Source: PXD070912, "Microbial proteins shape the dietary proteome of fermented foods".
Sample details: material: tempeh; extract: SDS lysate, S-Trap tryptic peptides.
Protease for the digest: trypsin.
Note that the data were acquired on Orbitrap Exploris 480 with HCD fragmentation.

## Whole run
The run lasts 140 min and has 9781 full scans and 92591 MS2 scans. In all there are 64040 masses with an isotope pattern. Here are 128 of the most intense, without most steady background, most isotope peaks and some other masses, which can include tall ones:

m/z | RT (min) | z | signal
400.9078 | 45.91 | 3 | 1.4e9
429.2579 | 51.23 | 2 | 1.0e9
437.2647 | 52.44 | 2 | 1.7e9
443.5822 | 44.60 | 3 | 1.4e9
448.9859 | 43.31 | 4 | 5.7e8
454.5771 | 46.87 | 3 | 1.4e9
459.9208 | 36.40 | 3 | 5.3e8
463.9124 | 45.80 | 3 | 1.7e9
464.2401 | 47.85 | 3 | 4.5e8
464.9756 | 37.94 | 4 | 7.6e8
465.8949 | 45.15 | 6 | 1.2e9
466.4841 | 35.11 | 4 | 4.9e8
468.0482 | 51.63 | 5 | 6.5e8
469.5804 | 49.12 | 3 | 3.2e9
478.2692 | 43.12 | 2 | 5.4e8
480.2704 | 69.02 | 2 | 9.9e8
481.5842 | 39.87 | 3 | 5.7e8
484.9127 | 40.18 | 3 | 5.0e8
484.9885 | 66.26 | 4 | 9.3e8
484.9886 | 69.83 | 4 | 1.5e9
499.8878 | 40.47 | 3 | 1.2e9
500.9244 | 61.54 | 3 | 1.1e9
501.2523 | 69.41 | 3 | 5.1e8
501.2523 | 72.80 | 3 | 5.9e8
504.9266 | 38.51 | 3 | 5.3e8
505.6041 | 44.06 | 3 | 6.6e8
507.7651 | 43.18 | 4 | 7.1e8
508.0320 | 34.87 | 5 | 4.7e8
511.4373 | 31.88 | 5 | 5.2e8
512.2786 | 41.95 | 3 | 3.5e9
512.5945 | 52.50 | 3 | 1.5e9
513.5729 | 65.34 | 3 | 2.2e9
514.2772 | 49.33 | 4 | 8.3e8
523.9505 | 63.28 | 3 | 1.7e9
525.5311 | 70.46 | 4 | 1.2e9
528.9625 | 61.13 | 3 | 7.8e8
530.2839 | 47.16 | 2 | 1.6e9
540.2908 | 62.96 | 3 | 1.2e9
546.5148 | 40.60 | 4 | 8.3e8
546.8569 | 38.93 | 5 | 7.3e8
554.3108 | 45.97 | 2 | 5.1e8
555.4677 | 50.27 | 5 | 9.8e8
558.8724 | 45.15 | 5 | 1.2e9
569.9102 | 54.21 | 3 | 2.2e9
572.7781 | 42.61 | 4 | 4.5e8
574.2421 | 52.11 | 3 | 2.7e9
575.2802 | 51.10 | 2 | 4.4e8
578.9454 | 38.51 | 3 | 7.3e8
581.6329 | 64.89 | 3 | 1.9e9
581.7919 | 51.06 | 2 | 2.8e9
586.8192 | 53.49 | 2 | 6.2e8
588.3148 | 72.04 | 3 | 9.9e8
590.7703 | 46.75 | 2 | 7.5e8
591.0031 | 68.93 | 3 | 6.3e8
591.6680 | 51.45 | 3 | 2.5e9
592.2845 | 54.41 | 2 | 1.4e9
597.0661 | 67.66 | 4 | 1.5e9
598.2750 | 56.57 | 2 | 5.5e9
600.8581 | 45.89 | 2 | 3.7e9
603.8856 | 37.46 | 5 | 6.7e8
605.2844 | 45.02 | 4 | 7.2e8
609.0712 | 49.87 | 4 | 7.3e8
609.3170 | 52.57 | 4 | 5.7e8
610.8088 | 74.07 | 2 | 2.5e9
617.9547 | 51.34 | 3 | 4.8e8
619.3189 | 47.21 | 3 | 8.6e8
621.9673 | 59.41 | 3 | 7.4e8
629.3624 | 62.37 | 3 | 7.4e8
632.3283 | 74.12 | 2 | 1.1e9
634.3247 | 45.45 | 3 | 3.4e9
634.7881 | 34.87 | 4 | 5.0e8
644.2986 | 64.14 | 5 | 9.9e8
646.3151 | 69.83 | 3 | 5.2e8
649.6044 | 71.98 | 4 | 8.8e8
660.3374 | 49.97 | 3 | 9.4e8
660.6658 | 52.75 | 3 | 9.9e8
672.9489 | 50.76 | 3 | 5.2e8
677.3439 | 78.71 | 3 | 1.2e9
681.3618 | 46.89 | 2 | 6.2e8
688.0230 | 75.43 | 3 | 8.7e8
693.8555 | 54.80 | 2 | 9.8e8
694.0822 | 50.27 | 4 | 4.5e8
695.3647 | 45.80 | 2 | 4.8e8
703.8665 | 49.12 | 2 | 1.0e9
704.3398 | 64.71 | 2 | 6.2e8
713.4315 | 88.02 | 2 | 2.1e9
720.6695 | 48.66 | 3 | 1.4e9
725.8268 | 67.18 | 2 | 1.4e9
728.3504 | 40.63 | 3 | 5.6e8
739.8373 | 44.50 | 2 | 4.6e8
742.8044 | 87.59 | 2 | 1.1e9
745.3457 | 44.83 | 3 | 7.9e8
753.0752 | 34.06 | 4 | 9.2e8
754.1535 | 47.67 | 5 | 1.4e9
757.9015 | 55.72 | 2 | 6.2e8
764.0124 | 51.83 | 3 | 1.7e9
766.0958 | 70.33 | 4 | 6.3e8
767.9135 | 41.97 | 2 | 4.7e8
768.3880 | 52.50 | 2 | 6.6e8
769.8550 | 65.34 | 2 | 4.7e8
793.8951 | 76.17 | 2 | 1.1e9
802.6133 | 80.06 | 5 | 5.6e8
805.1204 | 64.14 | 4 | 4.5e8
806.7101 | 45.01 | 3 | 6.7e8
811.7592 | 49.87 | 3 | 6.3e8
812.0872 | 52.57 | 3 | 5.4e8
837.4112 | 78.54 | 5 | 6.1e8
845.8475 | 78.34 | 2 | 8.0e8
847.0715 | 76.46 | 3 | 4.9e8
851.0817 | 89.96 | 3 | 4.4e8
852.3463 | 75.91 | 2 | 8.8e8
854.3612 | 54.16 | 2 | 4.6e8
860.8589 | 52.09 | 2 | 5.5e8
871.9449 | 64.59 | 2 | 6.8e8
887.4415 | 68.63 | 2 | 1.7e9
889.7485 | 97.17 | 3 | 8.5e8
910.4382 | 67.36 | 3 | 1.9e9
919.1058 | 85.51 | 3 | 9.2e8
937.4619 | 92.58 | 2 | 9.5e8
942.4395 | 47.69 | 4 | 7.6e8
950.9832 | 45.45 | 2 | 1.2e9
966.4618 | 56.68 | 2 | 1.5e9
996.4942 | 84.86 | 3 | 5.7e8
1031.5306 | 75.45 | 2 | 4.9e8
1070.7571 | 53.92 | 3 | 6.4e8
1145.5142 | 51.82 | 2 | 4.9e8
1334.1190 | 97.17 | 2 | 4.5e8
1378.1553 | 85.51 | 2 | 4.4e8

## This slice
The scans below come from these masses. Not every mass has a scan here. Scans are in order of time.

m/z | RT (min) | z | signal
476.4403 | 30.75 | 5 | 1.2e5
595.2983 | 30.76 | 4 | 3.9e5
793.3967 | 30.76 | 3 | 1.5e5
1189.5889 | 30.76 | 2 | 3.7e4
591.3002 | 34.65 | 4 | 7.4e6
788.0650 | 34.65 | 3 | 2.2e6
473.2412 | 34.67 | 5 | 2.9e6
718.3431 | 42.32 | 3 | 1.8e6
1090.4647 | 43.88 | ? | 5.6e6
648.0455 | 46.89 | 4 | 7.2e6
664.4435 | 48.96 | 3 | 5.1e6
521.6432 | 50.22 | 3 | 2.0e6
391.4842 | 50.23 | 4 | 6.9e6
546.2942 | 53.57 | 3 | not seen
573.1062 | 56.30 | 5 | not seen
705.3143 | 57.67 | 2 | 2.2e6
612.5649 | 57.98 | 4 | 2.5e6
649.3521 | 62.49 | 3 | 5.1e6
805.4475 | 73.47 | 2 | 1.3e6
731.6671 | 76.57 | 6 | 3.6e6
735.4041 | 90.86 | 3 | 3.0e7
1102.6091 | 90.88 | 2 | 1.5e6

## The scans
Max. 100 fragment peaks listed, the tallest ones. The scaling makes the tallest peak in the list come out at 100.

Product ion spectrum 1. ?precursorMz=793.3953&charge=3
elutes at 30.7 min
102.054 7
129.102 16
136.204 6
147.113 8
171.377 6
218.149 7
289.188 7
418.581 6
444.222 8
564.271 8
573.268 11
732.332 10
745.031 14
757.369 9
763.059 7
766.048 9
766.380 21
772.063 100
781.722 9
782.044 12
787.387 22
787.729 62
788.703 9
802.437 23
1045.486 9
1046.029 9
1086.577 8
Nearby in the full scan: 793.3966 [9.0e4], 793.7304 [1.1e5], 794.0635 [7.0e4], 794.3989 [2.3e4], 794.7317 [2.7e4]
Possible sequences:
1) GRTEEKTNQTM[+15.9949]GNIGEKAQAAK (prob. 90%)
Fragment ions:
prec-CH4SO^3+: 772.063
prec-NH3^3+: 787.729
y8: 802.437
prec-H2O^3+: 787.387
y1-H2O: 129.102
b5: 573.268
b13^2+: 732.332
b19^2+: 1045.486
b10-H2O^2+: 564.271
y11: 1086.577
y1: 147.113
b4: 444.222
y2: 218.149
y3: 289.188
imm(E): 102.054

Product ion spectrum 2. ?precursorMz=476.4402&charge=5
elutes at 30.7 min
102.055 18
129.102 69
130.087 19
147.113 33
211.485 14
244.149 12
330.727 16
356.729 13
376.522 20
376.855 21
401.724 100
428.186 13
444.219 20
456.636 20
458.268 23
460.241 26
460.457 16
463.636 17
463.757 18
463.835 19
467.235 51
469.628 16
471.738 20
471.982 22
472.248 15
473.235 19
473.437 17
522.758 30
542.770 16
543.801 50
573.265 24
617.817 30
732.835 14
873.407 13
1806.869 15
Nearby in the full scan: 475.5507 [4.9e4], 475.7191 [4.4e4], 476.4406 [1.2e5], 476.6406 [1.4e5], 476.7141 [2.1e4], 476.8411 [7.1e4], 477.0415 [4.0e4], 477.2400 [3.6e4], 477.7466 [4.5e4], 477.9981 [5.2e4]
Same neutral mass as scan 1, at another charge and at about the same time. Recurring here: that scan's b4, b5 and y1.
Possible sequences:
1) GRTEEKTNQTM[+15.9949]GNIGEKAQAAK (prob. 90%)
Fragment ions:
y8^2+: 401.724
y1-H2O: 129.102
y11^2+: 543.801
y1: 147.113
b9^2+: 522.758
b5: 573.265
y9^2+: 458.268
b4: 444.219
int. EKTN: 473.235
y1-NH3: 130.087
imm(E): 102.055

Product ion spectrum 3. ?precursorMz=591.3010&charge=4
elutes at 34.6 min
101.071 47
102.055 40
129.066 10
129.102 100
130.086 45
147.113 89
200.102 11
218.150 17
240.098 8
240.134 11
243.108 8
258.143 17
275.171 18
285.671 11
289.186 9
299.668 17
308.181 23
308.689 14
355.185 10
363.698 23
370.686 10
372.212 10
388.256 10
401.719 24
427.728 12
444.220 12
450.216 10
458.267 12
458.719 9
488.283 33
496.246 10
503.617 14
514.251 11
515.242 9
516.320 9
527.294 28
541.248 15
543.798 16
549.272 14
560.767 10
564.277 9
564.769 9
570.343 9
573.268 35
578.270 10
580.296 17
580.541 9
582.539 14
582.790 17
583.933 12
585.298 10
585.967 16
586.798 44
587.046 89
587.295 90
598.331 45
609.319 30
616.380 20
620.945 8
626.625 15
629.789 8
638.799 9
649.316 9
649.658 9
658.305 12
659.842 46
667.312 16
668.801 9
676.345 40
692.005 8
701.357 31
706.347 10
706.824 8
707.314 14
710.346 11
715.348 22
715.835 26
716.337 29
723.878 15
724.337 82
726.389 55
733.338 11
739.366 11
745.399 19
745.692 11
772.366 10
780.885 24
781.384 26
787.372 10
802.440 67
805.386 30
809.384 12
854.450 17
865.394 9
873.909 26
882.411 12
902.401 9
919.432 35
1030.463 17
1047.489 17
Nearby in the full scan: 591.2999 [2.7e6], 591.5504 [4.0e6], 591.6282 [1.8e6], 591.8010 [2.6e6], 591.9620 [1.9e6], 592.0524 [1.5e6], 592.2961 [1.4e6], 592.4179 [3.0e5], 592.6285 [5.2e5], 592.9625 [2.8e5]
Compared with scan 1, the neutral mass is about 15.99 Da lighter. The peaks in common include scan 1's b4, b5, y1, y2, y3 and y8. Shifted by that mass, divided by the ion's charge: that scan's b13^2+ to 724.337.
Possible sequences:
1) GRTEEKTNQTMGNIGEKAQAAK (prob. 99%)
Fragment ions:
y1-H2O: 129.102
prec-NH3^4+ iso1: 587.295
prec-NH3^4+: 587.046
y1: 147.113
b13^2+: 724.337
y8: 802.440
imm(Q): 101.071
y13^2+: 659.842
y1-NH3: 130.086
prec-H2O^4+: 586.798
imm(E): 102.055
b5: 573.268
y5: 488.283
b6: 701.357
y12^2+: 609.319
b14^2+ iso1: 781.384
b16^2+: 873.909
b14^2+: 780.885
y8^2+: 401.719
y14-NH3^2+: 715.348
y6: 616.380
int. EK: 258.143
y2: 218.150
y11^2+: 543.798
b12^2+: 667.312
y14^2+: 723.878
y6^2+: 308.689
b4: 444.220
b15^2+: 809.384
b12-H2O^2+: 658.305
y9^2+: 458.267
int. EK-H2O: 240.134
b9-NH3^2+: 514.251
int. AQ: 200.102
b21^3+: 739.366
b8-NH3^2+: 450.216
b14-NH3^2+: 772.366
b10-H2O^2+: 564.277
b18^3+: 649.316
b10-NH3^2+: 564.769
b11^2+: 638.799
b16-NH3^2+: 865.394
y3: 289.186
b19^3+: 692.005
int. NQ: 243.108
b11-H2O^2+: 629.789

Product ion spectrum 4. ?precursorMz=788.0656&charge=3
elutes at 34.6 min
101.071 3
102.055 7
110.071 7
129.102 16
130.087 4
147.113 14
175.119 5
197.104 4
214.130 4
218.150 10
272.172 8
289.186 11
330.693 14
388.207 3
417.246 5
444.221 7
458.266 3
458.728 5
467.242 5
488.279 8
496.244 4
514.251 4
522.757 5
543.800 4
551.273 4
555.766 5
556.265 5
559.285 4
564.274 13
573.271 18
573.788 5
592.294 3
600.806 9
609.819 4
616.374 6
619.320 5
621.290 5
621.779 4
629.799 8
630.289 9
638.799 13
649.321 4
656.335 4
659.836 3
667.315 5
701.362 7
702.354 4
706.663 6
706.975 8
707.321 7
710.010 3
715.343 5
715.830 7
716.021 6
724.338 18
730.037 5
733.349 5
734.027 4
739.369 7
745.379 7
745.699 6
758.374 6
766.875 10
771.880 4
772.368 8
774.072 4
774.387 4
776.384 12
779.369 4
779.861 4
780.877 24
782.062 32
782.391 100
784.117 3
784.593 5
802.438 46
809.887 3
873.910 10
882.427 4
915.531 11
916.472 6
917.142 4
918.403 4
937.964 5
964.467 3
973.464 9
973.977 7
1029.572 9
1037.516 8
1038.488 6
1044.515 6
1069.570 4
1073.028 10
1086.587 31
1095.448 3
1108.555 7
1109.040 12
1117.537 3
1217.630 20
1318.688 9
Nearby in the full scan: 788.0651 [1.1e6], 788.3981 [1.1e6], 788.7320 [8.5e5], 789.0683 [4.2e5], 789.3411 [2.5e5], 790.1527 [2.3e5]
Same neutral mass as scan 3, in a different charge state and at about the same time. Recurring here: that scan's y2, y3, y5, y6, y8, y9^2+, y11^2+ and y13^2+.
Possible sequences:
1) GRTEEKTNQTMGNIGEKAQAAK (prob. 99%)
Fragment ions:
prec-NH3^3+: 782.391
y8: 802.438
prec-H2O^3+: 782.062
y11: 1086.587
b14^2+: 780.877
y12: 1217.630
b5: 573.271
b13^2+: 724.338
y1-H2O: 129.102
y1: 147.113
b11^2+: 638.799
b10-H2O^2+: 564.274
y9: 915.531
y3: 289.186
b16^2+: 873.910
y2: 218.150
b20^2+: 1073.028
b11-NH3^2+: 630.289
b18^2+: 973.464
y13: 1318.688
y10: 1029.572
y12-NH3^2+: 600.806
y5: 488.279
b14-NH3^2+: 772.368
b11-H2O^2+: 629.799
b19^2+: 1037.516
imm(E): 102.055
b6: 701.362
b21^2+: 1108.555
b13-NH3^2+: 715.830
b4: 444.221
b9: 1044.515
y6: 616.374
y4: 417.246
b17^2+: 937.964
b9^2+: 522.757
b12^2+: 667.315
b8^2+: 458.728
y11-NH3: 1069.570
b9-NH3^2+: 514.251
y1-NH3: 130.087
b14-H2O^2+: 771.880
b2: 214.130
y11^2+: 543.800
b2-NH3: 197.104
b18-H2O^2+: 964.467
y13^2+: 659.836
y9^2+: 458.266
imm(Q): 101.071

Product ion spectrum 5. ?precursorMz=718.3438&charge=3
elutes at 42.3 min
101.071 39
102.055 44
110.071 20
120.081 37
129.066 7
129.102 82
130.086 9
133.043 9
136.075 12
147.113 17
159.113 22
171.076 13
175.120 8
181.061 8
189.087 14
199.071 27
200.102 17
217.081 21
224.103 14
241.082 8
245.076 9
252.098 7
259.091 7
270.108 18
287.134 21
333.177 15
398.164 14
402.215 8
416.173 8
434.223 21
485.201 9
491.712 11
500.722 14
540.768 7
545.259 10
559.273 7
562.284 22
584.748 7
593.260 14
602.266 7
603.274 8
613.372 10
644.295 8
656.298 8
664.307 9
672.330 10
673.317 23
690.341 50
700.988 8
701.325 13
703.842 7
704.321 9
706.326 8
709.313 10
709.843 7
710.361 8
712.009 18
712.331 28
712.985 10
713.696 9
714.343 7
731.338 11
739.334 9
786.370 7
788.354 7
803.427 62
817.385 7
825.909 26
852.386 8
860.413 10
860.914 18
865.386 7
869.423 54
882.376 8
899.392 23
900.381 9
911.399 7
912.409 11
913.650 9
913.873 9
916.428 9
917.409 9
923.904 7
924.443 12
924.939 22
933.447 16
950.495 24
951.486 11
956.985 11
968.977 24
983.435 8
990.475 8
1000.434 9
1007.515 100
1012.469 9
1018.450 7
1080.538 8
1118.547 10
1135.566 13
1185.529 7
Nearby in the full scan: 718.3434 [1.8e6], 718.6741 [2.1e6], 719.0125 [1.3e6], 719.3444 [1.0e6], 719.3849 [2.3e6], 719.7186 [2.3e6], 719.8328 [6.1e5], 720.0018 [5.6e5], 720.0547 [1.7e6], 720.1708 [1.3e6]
Possible sequences:
1) ESAQSGKDNTQGFLQQTGEK (prob. 99%)
Fragment ions:
y9: 1007.515
y1-H2O: 129.102
y7: 803.427
y16^2+: 869.423
y6: 690.341
a1: 102.055
imm(Q): 101.071
imm(F): 120.081
prec-H2O^3+: 712.331
b2-H2O: 199.071
y15^2+: 825.909
y18^2+: 968.977
y8: 950.495
b9-H2O: 899.392
y6-NH3: 673.317
y17-NH3^2+: 924.939
y5: 562.284
int. SAQ: 287.134
y4: 434.223
b2: 217.081
y16-NH3^2+: 860.914
b3-H2O: 270.108
y1: 147.113
int. AQ: 200.102
y17^2+: 933.447
y3: 333.177
a2: 189.087
b12-H2O^2+: 593.260
b4-H2O: 398.164
b10-H2O^2+: 500.722
y10: 1135.566
y17-H2O^2+: 924.443
y10-NH3: 1118.547
y6-H2O: 672.330
y5-NH3: 545.259
b9: 917.409
b5-H2O: 485.201
y1-NH3: 130.086
b9-NH3: 900.381
b10-H2O: 1000.434
y9-NH3: 990.475
y7^2+: 402.215
b4: 416.173
b10: 1018.450
b12^2+: 602.266
b12-H2O: 1185.529
y15-NH3^2+: 817.385

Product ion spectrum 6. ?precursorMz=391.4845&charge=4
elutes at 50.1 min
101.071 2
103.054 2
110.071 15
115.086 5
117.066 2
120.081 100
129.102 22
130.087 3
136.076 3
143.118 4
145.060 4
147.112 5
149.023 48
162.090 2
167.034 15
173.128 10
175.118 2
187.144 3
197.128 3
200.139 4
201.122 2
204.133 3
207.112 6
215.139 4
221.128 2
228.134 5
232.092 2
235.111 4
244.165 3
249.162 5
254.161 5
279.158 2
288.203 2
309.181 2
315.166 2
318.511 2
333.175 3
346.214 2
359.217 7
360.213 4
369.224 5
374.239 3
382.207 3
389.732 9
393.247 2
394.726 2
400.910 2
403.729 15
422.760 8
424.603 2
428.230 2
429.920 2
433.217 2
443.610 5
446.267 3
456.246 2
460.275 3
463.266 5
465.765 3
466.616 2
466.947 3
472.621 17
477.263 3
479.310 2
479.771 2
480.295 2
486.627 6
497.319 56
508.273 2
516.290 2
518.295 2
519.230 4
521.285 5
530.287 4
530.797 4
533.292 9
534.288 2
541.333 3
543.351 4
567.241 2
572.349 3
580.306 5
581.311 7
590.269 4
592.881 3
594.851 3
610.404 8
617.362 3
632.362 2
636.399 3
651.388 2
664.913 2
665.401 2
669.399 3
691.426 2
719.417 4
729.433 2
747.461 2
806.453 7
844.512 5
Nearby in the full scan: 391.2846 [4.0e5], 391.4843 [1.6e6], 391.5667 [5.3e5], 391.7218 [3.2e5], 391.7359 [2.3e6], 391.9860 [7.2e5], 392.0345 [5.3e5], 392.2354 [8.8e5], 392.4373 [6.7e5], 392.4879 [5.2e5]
Possible sequences:
1) FSGSVKLPHIPRPK (prob. 99%)
Fragment ions:
imm(F): 120.081
y4: 497.319
y1-H2O: 129.102
y13^3+: 472.621
imm(H): 110.071
y5: 610.404
y7^2+: 422.760
a2: 207.112
y1: 147.112
y4^2+: 249.162
int. PR: 254.161
y12^3+: 443.610
y7: 844.512
b2: 235.111
b7^2+: 360.213
int. SG: 145.060
y9^2+: 543.351
b7: 719.417
y2: 244.165
y11^2+: 636.399
b9^2+: 477.263
y1-NH3: 130.087
y6^2+: 374.239
y10^2+: 592.881
int. SG-CO: 117.066
b9^3+: 318.511
y4-NH3: 480.295
y11^3+: 424.603
y8^2+: 479.310
int. SGS: 232.092
y6: 747.461
y12^2+: 664.913

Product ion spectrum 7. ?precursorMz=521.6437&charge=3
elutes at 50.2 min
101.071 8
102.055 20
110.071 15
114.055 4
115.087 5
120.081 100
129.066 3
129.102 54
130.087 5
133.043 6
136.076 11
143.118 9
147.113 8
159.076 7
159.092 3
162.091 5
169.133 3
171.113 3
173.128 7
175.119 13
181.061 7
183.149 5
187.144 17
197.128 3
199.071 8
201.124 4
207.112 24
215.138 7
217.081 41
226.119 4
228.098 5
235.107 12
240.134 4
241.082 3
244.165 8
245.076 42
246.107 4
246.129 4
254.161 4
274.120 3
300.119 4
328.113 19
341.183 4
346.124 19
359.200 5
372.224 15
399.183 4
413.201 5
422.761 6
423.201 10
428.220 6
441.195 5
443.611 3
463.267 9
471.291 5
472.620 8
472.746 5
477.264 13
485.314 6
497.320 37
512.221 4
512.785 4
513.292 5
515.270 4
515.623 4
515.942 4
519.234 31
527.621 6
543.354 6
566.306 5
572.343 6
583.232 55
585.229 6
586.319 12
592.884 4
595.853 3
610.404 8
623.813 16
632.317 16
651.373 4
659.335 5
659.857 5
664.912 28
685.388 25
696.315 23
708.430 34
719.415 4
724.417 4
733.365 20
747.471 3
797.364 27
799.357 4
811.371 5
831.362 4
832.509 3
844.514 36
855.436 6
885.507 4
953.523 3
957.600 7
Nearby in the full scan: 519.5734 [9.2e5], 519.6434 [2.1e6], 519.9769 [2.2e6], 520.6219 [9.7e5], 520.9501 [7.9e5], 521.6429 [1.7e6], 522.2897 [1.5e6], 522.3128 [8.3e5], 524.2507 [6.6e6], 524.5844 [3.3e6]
The same neutral mass as scan 6, in a different charge state and at about the same time. Recurring here: scan 6's y6, y7, y7^2+, y9^2+, y10^2+, y12^2+, y12^3+ and y13^3+.
Possible sequences:
1) FSGSVKLPHIPRPK (prob. 99%)
Fragment ions:
imm(F): 120.081
y1-H2O: 129.102
y4: 497.320
y7: 844.514
y13^2+: 708.430
y12^2+: 664.912
a2: 207.112
imm(H): 110.071
b9^2+: 477.264
b2: 235.107
y13^3+: 472.620
y2: 244.165
y5: 610.404
y1: 147.113
y8: 957.600
y7^2+: 422.761
y9^2+: 543.354
y1-NH3: 130.087
b12-H2O^2+: 651.373
y10^2+: 592.884
b7: 719.415
b9: 953.523
y6: 747.471
b3-H2O: 274.120
y12^3+: 443.611
Looks chimeric with: TGSIVDVPAGK (2+, m/z 522.29): b2 159.076, b3 246.107, y4 372.224, y5 471.291, y6 586.319, y7 685.388, y9 885.507

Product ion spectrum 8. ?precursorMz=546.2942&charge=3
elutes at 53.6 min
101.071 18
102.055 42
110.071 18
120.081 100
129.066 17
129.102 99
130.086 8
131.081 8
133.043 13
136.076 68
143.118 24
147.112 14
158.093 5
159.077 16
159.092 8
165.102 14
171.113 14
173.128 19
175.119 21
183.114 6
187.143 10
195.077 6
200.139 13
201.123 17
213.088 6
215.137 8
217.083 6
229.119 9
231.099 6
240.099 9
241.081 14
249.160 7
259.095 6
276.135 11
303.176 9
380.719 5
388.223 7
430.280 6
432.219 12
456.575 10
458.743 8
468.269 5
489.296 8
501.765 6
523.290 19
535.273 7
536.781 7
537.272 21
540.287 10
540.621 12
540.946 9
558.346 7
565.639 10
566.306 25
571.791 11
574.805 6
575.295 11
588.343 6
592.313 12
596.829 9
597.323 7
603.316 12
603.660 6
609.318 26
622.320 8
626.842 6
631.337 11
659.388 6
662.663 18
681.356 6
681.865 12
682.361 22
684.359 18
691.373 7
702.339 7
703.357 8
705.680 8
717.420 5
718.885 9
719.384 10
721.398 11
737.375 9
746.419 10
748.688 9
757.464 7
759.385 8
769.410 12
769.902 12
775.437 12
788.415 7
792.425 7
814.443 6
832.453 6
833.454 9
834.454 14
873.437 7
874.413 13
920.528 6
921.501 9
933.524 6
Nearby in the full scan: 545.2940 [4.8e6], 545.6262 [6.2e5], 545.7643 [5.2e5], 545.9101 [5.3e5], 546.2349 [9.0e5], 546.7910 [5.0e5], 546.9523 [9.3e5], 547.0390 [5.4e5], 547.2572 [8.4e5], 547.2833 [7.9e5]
Possible sequences:
1) VTFRFHQYQVVGR (prob. 99%)
Fragment ions:
imm(F): 120.081
imm(Y): 136.076
y1: 175.119
a2: 173.128
imm(Q): 101.071
imm(H): 110.071
b2: 201.123
y12^2+: 769.410
prec-NH3^3+: 540.621
y6: 721.398
y11^2+ iso1: 719.384
prec-H2O^3+: 540.287
y11^2+: 718.885
b7^2+: 458.743
y5: 558.346
b6: 788.415
b2-H2O: 183.114
y4: 430.280
y1-NH3: 158.093

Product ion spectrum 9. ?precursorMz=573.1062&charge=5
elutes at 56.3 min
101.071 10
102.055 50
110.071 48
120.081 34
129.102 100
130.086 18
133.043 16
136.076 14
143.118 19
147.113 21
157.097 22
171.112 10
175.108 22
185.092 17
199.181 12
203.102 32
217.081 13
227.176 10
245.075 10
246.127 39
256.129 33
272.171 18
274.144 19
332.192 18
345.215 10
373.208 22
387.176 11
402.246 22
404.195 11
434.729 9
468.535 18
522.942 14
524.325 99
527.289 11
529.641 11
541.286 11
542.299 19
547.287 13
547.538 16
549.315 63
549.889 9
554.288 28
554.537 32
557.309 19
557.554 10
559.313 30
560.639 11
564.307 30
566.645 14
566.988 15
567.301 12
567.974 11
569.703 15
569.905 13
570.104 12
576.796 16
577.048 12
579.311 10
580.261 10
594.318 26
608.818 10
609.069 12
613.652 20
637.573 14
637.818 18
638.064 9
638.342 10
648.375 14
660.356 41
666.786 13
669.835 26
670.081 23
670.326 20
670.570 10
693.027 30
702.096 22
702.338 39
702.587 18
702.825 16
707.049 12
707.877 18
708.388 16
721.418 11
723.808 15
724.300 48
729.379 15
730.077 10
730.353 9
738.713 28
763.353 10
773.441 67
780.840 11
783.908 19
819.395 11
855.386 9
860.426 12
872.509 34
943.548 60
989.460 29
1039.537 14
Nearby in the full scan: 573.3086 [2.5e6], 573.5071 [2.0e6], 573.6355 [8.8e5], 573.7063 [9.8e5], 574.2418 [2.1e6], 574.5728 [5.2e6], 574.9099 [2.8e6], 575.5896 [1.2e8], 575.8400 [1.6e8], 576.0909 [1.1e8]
Possible sequences:
1) VREPKEENVTLGPAVRDGEHVFGVAR (prob. 90%)
Fragment ions:
y5: 549.315
imm(E): 102.055
imm(H): 110.071
b2-NH3^2+: 120.081
b19^3+: 693.027
b20^3+: 738.713
y17^3+: 594.318
y4: 402.246
y15^2+: 783.908
prec-NH3^5+: 569.703
y15^3+: 522.942
y6: 648.375
prec-NH3^5+ iso1: 569.905
prec-NH3^5+ iso2: 570.104
y16^3+: 560.639
b9^2+: 541.286
b7^2+: 434.729

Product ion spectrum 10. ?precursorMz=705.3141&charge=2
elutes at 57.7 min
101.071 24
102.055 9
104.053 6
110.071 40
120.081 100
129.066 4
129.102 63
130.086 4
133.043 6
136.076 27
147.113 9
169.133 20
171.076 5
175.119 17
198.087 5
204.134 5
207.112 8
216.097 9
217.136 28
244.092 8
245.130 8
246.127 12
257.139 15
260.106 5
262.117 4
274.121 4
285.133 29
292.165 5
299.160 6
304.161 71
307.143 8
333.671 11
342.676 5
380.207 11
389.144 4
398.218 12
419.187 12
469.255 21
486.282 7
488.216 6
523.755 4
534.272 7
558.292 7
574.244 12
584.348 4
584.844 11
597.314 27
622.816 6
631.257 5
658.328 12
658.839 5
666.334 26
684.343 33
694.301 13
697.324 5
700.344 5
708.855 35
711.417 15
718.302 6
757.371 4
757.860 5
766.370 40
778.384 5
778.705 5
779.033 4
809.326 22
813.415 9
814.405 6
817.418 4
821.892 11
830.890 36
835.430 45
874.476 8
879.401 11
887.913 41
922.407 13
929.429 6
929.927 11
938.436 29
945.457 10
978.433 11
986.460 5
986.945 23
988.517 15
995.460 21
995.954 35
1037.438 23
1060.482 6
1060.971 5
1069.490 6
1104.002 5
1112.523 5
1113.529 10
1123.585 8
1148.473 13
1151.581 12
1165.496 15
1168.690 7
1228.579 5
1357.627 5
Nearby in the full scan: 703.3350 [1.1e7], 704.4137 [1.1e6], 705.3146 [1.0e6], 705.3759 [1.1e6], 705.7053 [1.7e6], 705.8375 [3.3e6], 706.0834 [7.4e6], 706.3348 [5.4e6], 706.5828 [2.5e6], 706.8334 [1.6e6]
Possible sequences:
1) LMQDIDC[+57.0215]GGLC[+57.0215]K (prob. 90%)
Fragment ions:
y1-H2O: 129.102
a2: 217.136
imm(Q): 101.071
y9: 1037.438
y7: 809.326
y10: 1165.496
y10-NH3: 1148.473
y8: 922.407
y6: 694.301
y10-H2O^2+: 574.244
y1: 147.113
b2: 245.130
y2: 307.143
y5: 534.272
imm(M): 104.053
b4: 488.216
imm(C(cam)): 133.043
y1-NH3: 130.086
Looks chimeric with: HFLAQSFNTNEDTAEKLRSPDDER (4+, m/z 705.83): y1 175.119, b2 285.133, y2 304.161, b3 398.218, y3 419.187, b4 469.255, b5 597.314, b6 684.343, y6 718.302, b8 945.457

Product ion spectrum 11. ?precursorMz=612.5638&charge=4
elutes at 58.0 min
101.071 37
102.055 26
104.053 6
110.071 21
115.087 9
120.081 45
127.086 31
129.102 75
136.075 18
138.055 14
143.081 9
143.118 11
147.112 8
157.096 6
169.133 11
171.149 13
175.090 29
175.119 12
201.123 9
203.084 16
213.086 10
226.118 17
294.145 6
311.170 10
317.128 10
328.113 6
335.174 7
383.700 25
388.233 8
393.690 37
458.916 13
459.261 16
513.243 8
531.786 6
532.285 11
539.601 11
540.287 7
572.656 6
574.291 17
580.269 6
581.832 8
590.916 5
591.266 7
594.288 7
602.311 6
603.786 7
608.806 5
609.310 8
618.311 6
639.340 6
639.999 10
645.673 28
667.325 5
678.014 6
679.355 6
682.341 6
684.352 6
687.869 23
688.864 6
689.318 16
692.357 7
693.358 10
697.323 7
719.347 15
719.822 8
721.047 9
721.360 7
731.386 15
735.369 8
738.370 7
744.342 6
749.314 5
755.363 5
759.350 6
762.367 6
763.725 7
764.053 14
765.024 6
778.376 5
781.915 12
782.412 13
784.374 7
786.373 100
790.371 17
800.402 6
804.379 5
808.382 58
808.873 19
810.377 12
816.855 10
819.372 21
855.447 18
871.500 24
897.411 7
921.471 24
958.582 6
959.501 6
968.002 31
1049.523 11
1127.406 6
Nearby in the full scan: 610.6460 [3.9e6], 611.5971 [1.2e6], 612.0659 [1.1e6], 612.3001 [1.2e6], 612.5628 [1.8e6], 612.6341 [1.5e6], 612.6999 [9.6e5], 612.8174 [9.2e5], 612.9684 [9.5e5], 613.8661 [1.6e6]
Possible sequences:
1) AMNPVPQFTSPDYKPSNKLQGK (prob. 99%)
Fragment ions:
y1-H2O: 129.102
imm(F): 120.081
imm(Q): 101.071
y17^2+: 968.002
a2: 175.090
y17^3+: 645.673
y8: 871.500
y12^2+: 687.869
y15^2+: 855.447
imm(Y): 136.075
b2: 203.084
y13^2+: 731.386
y14^2+ iso1: 782.412
y12^3+: 458.916
y14^2+: 781.915
b19-H2O^2+: 1049.523
b3: 317.128
int. NPV: 311.170
y10^2+: 581.832
y1: 147.112
b5: 513.243
b7: 738.370
imm(M): 104.053
y11^2+: 639.340
y17-NH3^2+: 959.501
y12-NH3^2+: 679.355

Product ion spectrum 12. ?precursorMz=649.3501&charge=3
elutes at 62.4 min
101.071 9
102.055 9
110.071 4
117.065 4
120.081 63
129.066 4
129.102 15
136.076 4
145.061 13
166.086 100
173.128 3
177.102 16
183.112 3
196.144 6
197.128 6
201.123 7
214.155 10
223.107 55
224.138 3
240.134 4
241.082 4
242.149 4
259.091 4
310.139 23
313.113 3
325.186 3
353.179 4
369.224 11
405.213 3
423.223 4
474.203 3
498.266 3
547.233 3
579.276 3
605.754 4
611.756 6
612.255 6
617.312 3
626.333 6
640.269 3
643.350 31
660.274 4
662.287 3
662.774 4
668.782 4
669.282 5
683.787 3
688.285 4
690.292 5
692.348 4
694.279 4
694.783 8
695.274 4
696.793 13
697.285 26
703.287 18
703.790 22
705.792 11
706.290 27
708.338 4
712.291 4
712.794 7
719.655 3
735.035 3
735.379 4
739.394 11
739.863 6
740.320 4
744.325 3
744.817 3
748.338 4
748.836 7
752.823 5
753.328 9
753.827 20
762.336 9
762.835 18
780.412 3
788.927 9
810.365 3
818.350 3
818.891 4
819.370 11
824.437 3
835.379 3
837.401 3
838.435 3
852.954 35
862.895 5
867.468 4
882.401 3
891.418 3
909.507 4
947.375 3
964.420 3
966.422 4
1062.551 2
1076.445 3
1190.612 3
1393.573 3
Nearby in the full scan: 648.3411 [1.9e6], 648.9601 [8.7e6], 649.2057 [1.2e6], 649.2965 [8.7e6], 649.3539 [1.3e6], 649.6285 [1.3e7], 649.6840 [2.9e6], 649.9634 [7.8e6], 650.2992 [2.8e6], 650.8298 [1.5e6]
Possible sequences:
1) QLGAVERPLDQLQEPPR (prob. 99%)
Fragment ions:
y15^2+: 852.954
prec-H2O^3+: 643.350
y3: 369.224
y12^2+: 739.394
a2: 214.155
imm(E): 102.055
y13^2+: 788.927
a1: 101.071
y5: 626.333
b4-NH3: 353.179
b2: 242.149
y7: 867.468
y16^2+: 909.507
b14-H2O^2+: 780.412
y4: 498.266
b2-H2O: 224.138
y14^2+: 824.437
b11-NH3: 1190.612
b10-NH3: 1062.551

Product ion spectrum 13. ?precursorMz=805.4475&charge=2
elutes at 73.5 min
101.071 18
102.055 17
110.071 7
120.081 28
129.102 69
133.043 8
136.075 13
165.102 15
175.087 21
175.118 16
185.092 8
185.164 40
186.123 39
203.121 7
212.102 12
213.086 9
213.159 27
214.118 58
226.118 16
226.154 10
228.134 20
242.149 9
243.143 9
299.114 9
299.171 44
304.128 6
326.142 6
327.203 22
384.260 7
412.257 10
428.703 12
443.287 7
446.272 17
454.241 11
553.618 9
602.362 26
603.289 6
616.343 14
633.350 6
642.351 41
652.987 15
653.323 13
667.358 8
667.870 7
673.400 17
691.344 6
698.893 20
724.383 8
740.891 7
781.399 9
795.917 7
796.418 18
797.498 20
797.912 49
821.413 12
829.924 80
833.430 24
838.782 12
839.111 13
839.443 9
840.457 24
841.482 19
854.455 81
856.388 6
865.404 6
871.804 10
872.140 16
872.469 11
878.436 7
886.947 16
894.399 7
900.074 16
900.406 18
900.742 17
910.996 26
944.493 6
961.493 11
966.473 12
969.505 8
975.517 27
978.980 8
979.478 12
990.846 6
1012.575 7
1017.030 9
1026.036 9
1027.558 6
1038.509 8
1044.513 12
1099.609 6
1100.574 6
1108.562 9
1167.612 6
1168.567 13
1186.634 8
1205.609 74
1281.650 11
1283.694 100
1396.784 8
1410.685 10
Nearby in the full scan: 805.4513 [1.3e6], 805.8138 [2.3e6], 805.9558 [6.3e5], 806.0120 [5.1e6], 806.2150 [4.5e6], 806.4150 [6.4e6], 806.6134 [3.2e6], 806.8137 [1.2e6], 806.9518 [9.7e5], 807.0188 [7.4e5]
Possible sequences:
1) NVLPSSTNPTRPLTL (prob. 99%)
Fragment ions:
y12: 1283.694
b2: 214.118
y12^2+: 642.351
a2: 186.123
b3: 327.203
y13^2+: 698.893
y13: 1396.784
y11: 1186.634
y4: 443.287
y9: 1012.575
b11: 1167.612
y12-H2O^2+: 633.350
y10: 1099.609

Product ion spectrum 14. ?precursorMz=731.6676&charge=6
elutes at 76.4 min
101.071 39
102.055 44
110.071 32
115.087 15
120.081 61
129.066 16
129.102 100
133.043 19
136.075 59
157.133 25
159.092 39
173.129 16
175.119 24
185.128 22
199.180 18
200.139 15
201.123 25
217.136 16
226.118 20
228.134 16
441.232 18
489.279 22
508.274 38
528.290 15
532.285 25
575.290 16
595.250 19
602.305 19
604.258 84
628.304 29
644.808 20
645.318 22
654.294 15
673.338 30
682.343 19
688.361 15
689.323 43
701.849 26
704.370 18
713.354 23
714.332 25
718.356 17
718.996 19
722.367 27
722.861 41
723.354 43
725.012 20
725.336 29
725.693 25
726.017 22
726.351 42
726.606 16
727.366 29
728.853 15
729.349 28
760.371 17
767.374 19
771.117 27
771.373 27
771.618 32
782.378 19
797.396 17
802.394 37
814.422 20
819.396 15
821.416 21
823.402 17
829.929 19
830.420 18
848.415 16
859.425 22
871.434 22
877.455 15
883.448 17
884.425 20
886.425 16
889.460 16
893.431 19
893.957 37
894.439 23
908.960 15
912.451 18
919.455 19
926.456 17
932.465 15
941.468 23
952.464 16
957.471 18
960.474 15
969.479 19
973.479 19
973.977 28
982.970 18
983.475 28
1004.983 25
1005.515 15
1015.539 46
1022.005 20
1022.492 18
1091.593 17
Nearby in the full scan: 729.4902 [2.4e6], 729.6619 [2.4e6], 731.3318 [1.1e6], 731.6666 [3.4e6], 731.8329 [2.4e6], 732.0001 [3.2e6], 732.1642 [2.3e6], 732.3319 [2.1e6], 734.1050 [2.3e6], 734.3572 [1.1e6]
Possible sequences: not identified

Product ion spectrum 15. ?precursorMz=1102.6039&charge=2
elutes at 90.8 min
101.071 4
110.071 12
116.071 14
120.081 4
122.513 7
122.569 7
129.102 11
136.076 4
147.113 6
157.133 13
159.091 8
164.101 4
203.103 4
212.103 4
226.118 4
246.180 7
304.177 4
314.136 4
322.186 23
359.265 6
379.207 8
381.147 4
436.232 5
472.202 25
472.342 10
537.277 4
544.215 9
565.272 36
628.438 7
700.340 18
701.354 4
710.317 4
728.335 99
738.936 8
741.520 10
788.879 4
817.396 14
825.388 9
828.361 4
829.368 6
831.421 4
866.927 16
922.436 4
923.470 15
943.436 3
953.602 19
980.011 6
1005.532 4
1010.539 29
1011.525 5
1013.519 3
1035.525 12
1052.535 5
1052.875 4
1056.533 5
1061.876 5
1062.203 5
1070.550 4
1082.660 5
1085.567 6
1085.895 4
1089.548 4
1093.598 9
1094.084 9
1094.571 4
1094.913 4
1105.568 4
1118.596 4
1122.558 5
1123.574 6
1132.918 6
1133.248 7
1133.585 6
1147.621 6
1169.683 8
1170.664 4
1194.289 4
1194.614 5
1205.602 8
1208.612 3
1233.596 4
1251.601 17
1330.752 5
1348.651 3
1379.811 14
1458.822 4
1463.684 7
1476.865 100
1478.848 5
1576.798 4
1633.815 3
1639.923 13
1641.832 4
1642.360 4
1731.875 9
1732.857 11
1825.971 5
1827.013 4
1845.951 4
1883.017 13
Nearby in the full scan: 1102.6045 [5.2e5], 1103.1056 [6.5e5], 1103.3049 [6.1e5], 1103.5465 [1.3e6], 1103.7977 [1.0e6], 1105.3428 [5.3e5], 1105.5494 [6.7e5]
Possible sequences:
1) ALHGGEYPPLSEPDIGVLLVK (prob. 99%)
Fragment ions:
y14: 1476.865
b7: 728.335
b6: 565.272
y19^2+: 1010.539
b3: 322.186
y9: 953.602
a7: 700.340
b12: 1251.601
b17^2+: 866.927
b18^2+: 923.470
y13: 1379.811
b16^2+: 817.396
a2: 157.133
y15: 1639.923
y18: 1883.017
b10: 1035.525
imm(H): 110.071
y1-H2O: 129.102
b17: 1732.857
y7: 741.520
y4: 472.342
prec-NH3^2+: 1094.084
prec-H2O^2+: 1093.598
b8: 825.388
b4: 379.207
y11: 1169.683
y14^2+: 738.936
b14: 1463.684
y2: 246.180
y6: 628.438
y3: 359.265
y1: 147.113
b19^2+: 980.011
y17: 1825.971
b11: 1122.558
y10: 1082.660
b5: 436.232
b15^2+: 788.879
b12-H2O: 1233.596
b9: 922.436
b7-H2O: 710.317
b3-H2O: 304.177
int. SEP: 314.136
a6: 537.277
imm(Y): 136.076
b18: 1845.951
b13: 1348.651

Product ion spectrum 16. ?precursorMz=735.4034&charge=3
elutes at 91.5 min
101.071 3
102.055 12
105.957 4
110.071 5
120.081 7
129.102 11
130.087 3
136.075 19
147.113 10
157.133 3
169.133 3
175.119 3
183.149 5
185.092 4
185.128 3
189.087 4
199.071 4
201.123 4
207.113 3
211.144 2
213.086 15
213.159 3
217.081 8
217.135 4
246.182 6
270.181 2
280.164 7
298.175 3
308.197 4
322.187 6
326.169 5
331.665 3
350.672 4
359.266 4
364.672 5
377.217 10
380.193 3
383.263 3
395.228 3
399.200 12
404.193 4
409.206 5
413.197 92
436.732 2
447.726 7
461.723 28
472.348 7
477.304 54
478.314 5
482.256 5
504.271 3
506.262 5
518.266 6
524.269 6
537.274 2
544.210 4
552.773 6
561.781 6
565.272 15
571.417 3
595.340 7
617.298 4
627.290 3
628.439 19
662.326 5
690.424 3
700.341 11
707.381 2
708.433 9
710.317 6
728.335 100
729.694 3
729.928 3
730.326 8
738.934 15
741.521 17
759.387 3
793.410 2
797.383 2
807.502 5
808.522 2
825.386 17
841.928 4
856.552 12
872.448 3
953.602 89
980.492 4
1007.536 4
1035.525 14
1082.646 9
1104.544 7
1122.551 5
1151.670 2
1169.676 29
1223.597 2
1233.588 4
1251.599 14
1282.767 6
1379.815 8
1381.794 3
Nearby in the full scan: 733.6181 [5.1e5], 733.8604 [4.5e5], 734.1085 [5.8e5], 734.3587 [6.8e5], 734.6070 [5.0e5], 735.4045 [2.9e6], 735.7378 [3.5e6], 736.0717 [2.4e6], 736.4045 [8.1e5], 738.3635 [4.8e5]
The same neutral mass as scan 15, in a different charge state. Recurring here: that scan's y4, y6, y7, y9, y10, y11, y13 and y14^2+.
Possible sequences:
1) ALHGGEYPPLSEPDIGVLLVK (prob. 99%)
Fragment ions:
b7: 728.335
b8^2+: 413.197
y9: 953.602
y9^2+: 477.304
y11: 1169.676
b9^2+: 461.723
imm(Y): 136.075
y6: 628.439
b8: 825.386
y7: 741.521
int. PD: 213.086
b6: 565.272
y14^2+: 738.934
b10: 1035.525
b12: 1251.599
y8: 856.552
imm(E): 102.055
a7: 700.341
y1-H2O: 129.102
y1: 147.113
y10: 1082.646
y13: 1379.815
int. SE: 217.081
y4: 472.348
b11-H2O: 1104.544
int. PDIGVL: 595.340
int. PLS-H2O: 280.164
b11-H2O^2+: 552.773
y12: 1282.767
int. PPLSE: 524.269
b11^2+: 561.781
y2: 246.182
b10^2+: 518.266
b3: 322.187
b11: 1122.551
imm(H): 110.071
int. PL-CO: 183.149
int. PDI: 326.169
b7^2+: 364.672
int. PPL: 308.197
b8-H2O^2+: 404.193
y3: 359.266
b12-H2O^2+: 617.298
b12-H2O: 1233.588
a10: 1007.536
int. SE-CO: 189.087
int. SE-H2O: 199.071
int. LS: 201.123
int. PD-CO: 185.092
int. PPLS: 395.228
y1-NH3: 130.087
int. PLS: 298.175
int. IGVL: 383.263
b2: 185.128
a2: 157.133
int. VL: 213.159
y5: 571.417
y14-H2O^2+: 729.928
int. PL: 211.144
int. IGV: 270.181
a12: 1223.597
a6: 537.274
y11-H2O: 1151.670

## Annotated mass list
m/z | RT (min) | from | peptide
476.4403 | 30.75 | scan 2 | GRTEEKTNQTM[+15.9949]GNIGEKAQAAK
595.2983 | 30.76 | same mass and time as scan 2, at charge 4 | GRTEEKTNQTM[+15.9949]GNIGEKAQAAK
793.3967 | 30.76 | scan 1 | GRTEEKTNQTM[+15.9949]GNIGEKAQAAK
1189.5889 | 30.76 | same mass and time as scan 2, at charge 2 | GRTEEKTNQTM[+15.9949]GNIGEKAQAAK
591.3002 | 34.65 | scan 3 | GRTEEKTNQTMGNIGEKAQAAK
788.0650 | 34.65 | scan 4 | GRTEEKTNQTMGNIGEKAQAAK
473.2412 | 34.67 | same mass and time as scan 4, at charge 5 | GRTEEKTNQTMGNIGEKAQAAK
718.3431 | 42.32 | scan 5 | ESAQSGKDNTQGFLQQTGEK
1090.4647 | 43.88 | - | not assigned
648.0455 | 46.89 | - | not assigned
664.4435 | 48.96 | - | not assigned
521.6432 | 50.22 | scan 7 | FSGSVKLPHIPRPK
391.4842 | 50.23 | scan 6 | FSGSVKLPHIPRPK
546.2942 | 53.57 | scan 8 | VTFRFHQYQVVGR
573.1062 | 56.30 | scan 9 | VREPKEENVTLGPAVRDGEHVFGVAR
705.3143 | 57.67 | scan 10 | LMQDIDC[+57.0215]GGLC[+57.0215]K
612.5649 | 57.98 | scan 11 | AMNPVPQFTSPDYKPSNKLQGK
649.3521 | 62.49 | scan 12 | QLGAVERPLDQLQEPPR
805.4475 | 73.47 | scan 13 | NVLPSSTNPTRPLTL
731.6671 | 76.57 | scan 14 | not assigned
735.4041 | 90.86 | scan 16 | ALHGGEYPPLSEPDIGVLLVK
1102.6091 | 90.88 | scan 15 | ALHGGEYPPLSEPDIGVLLVK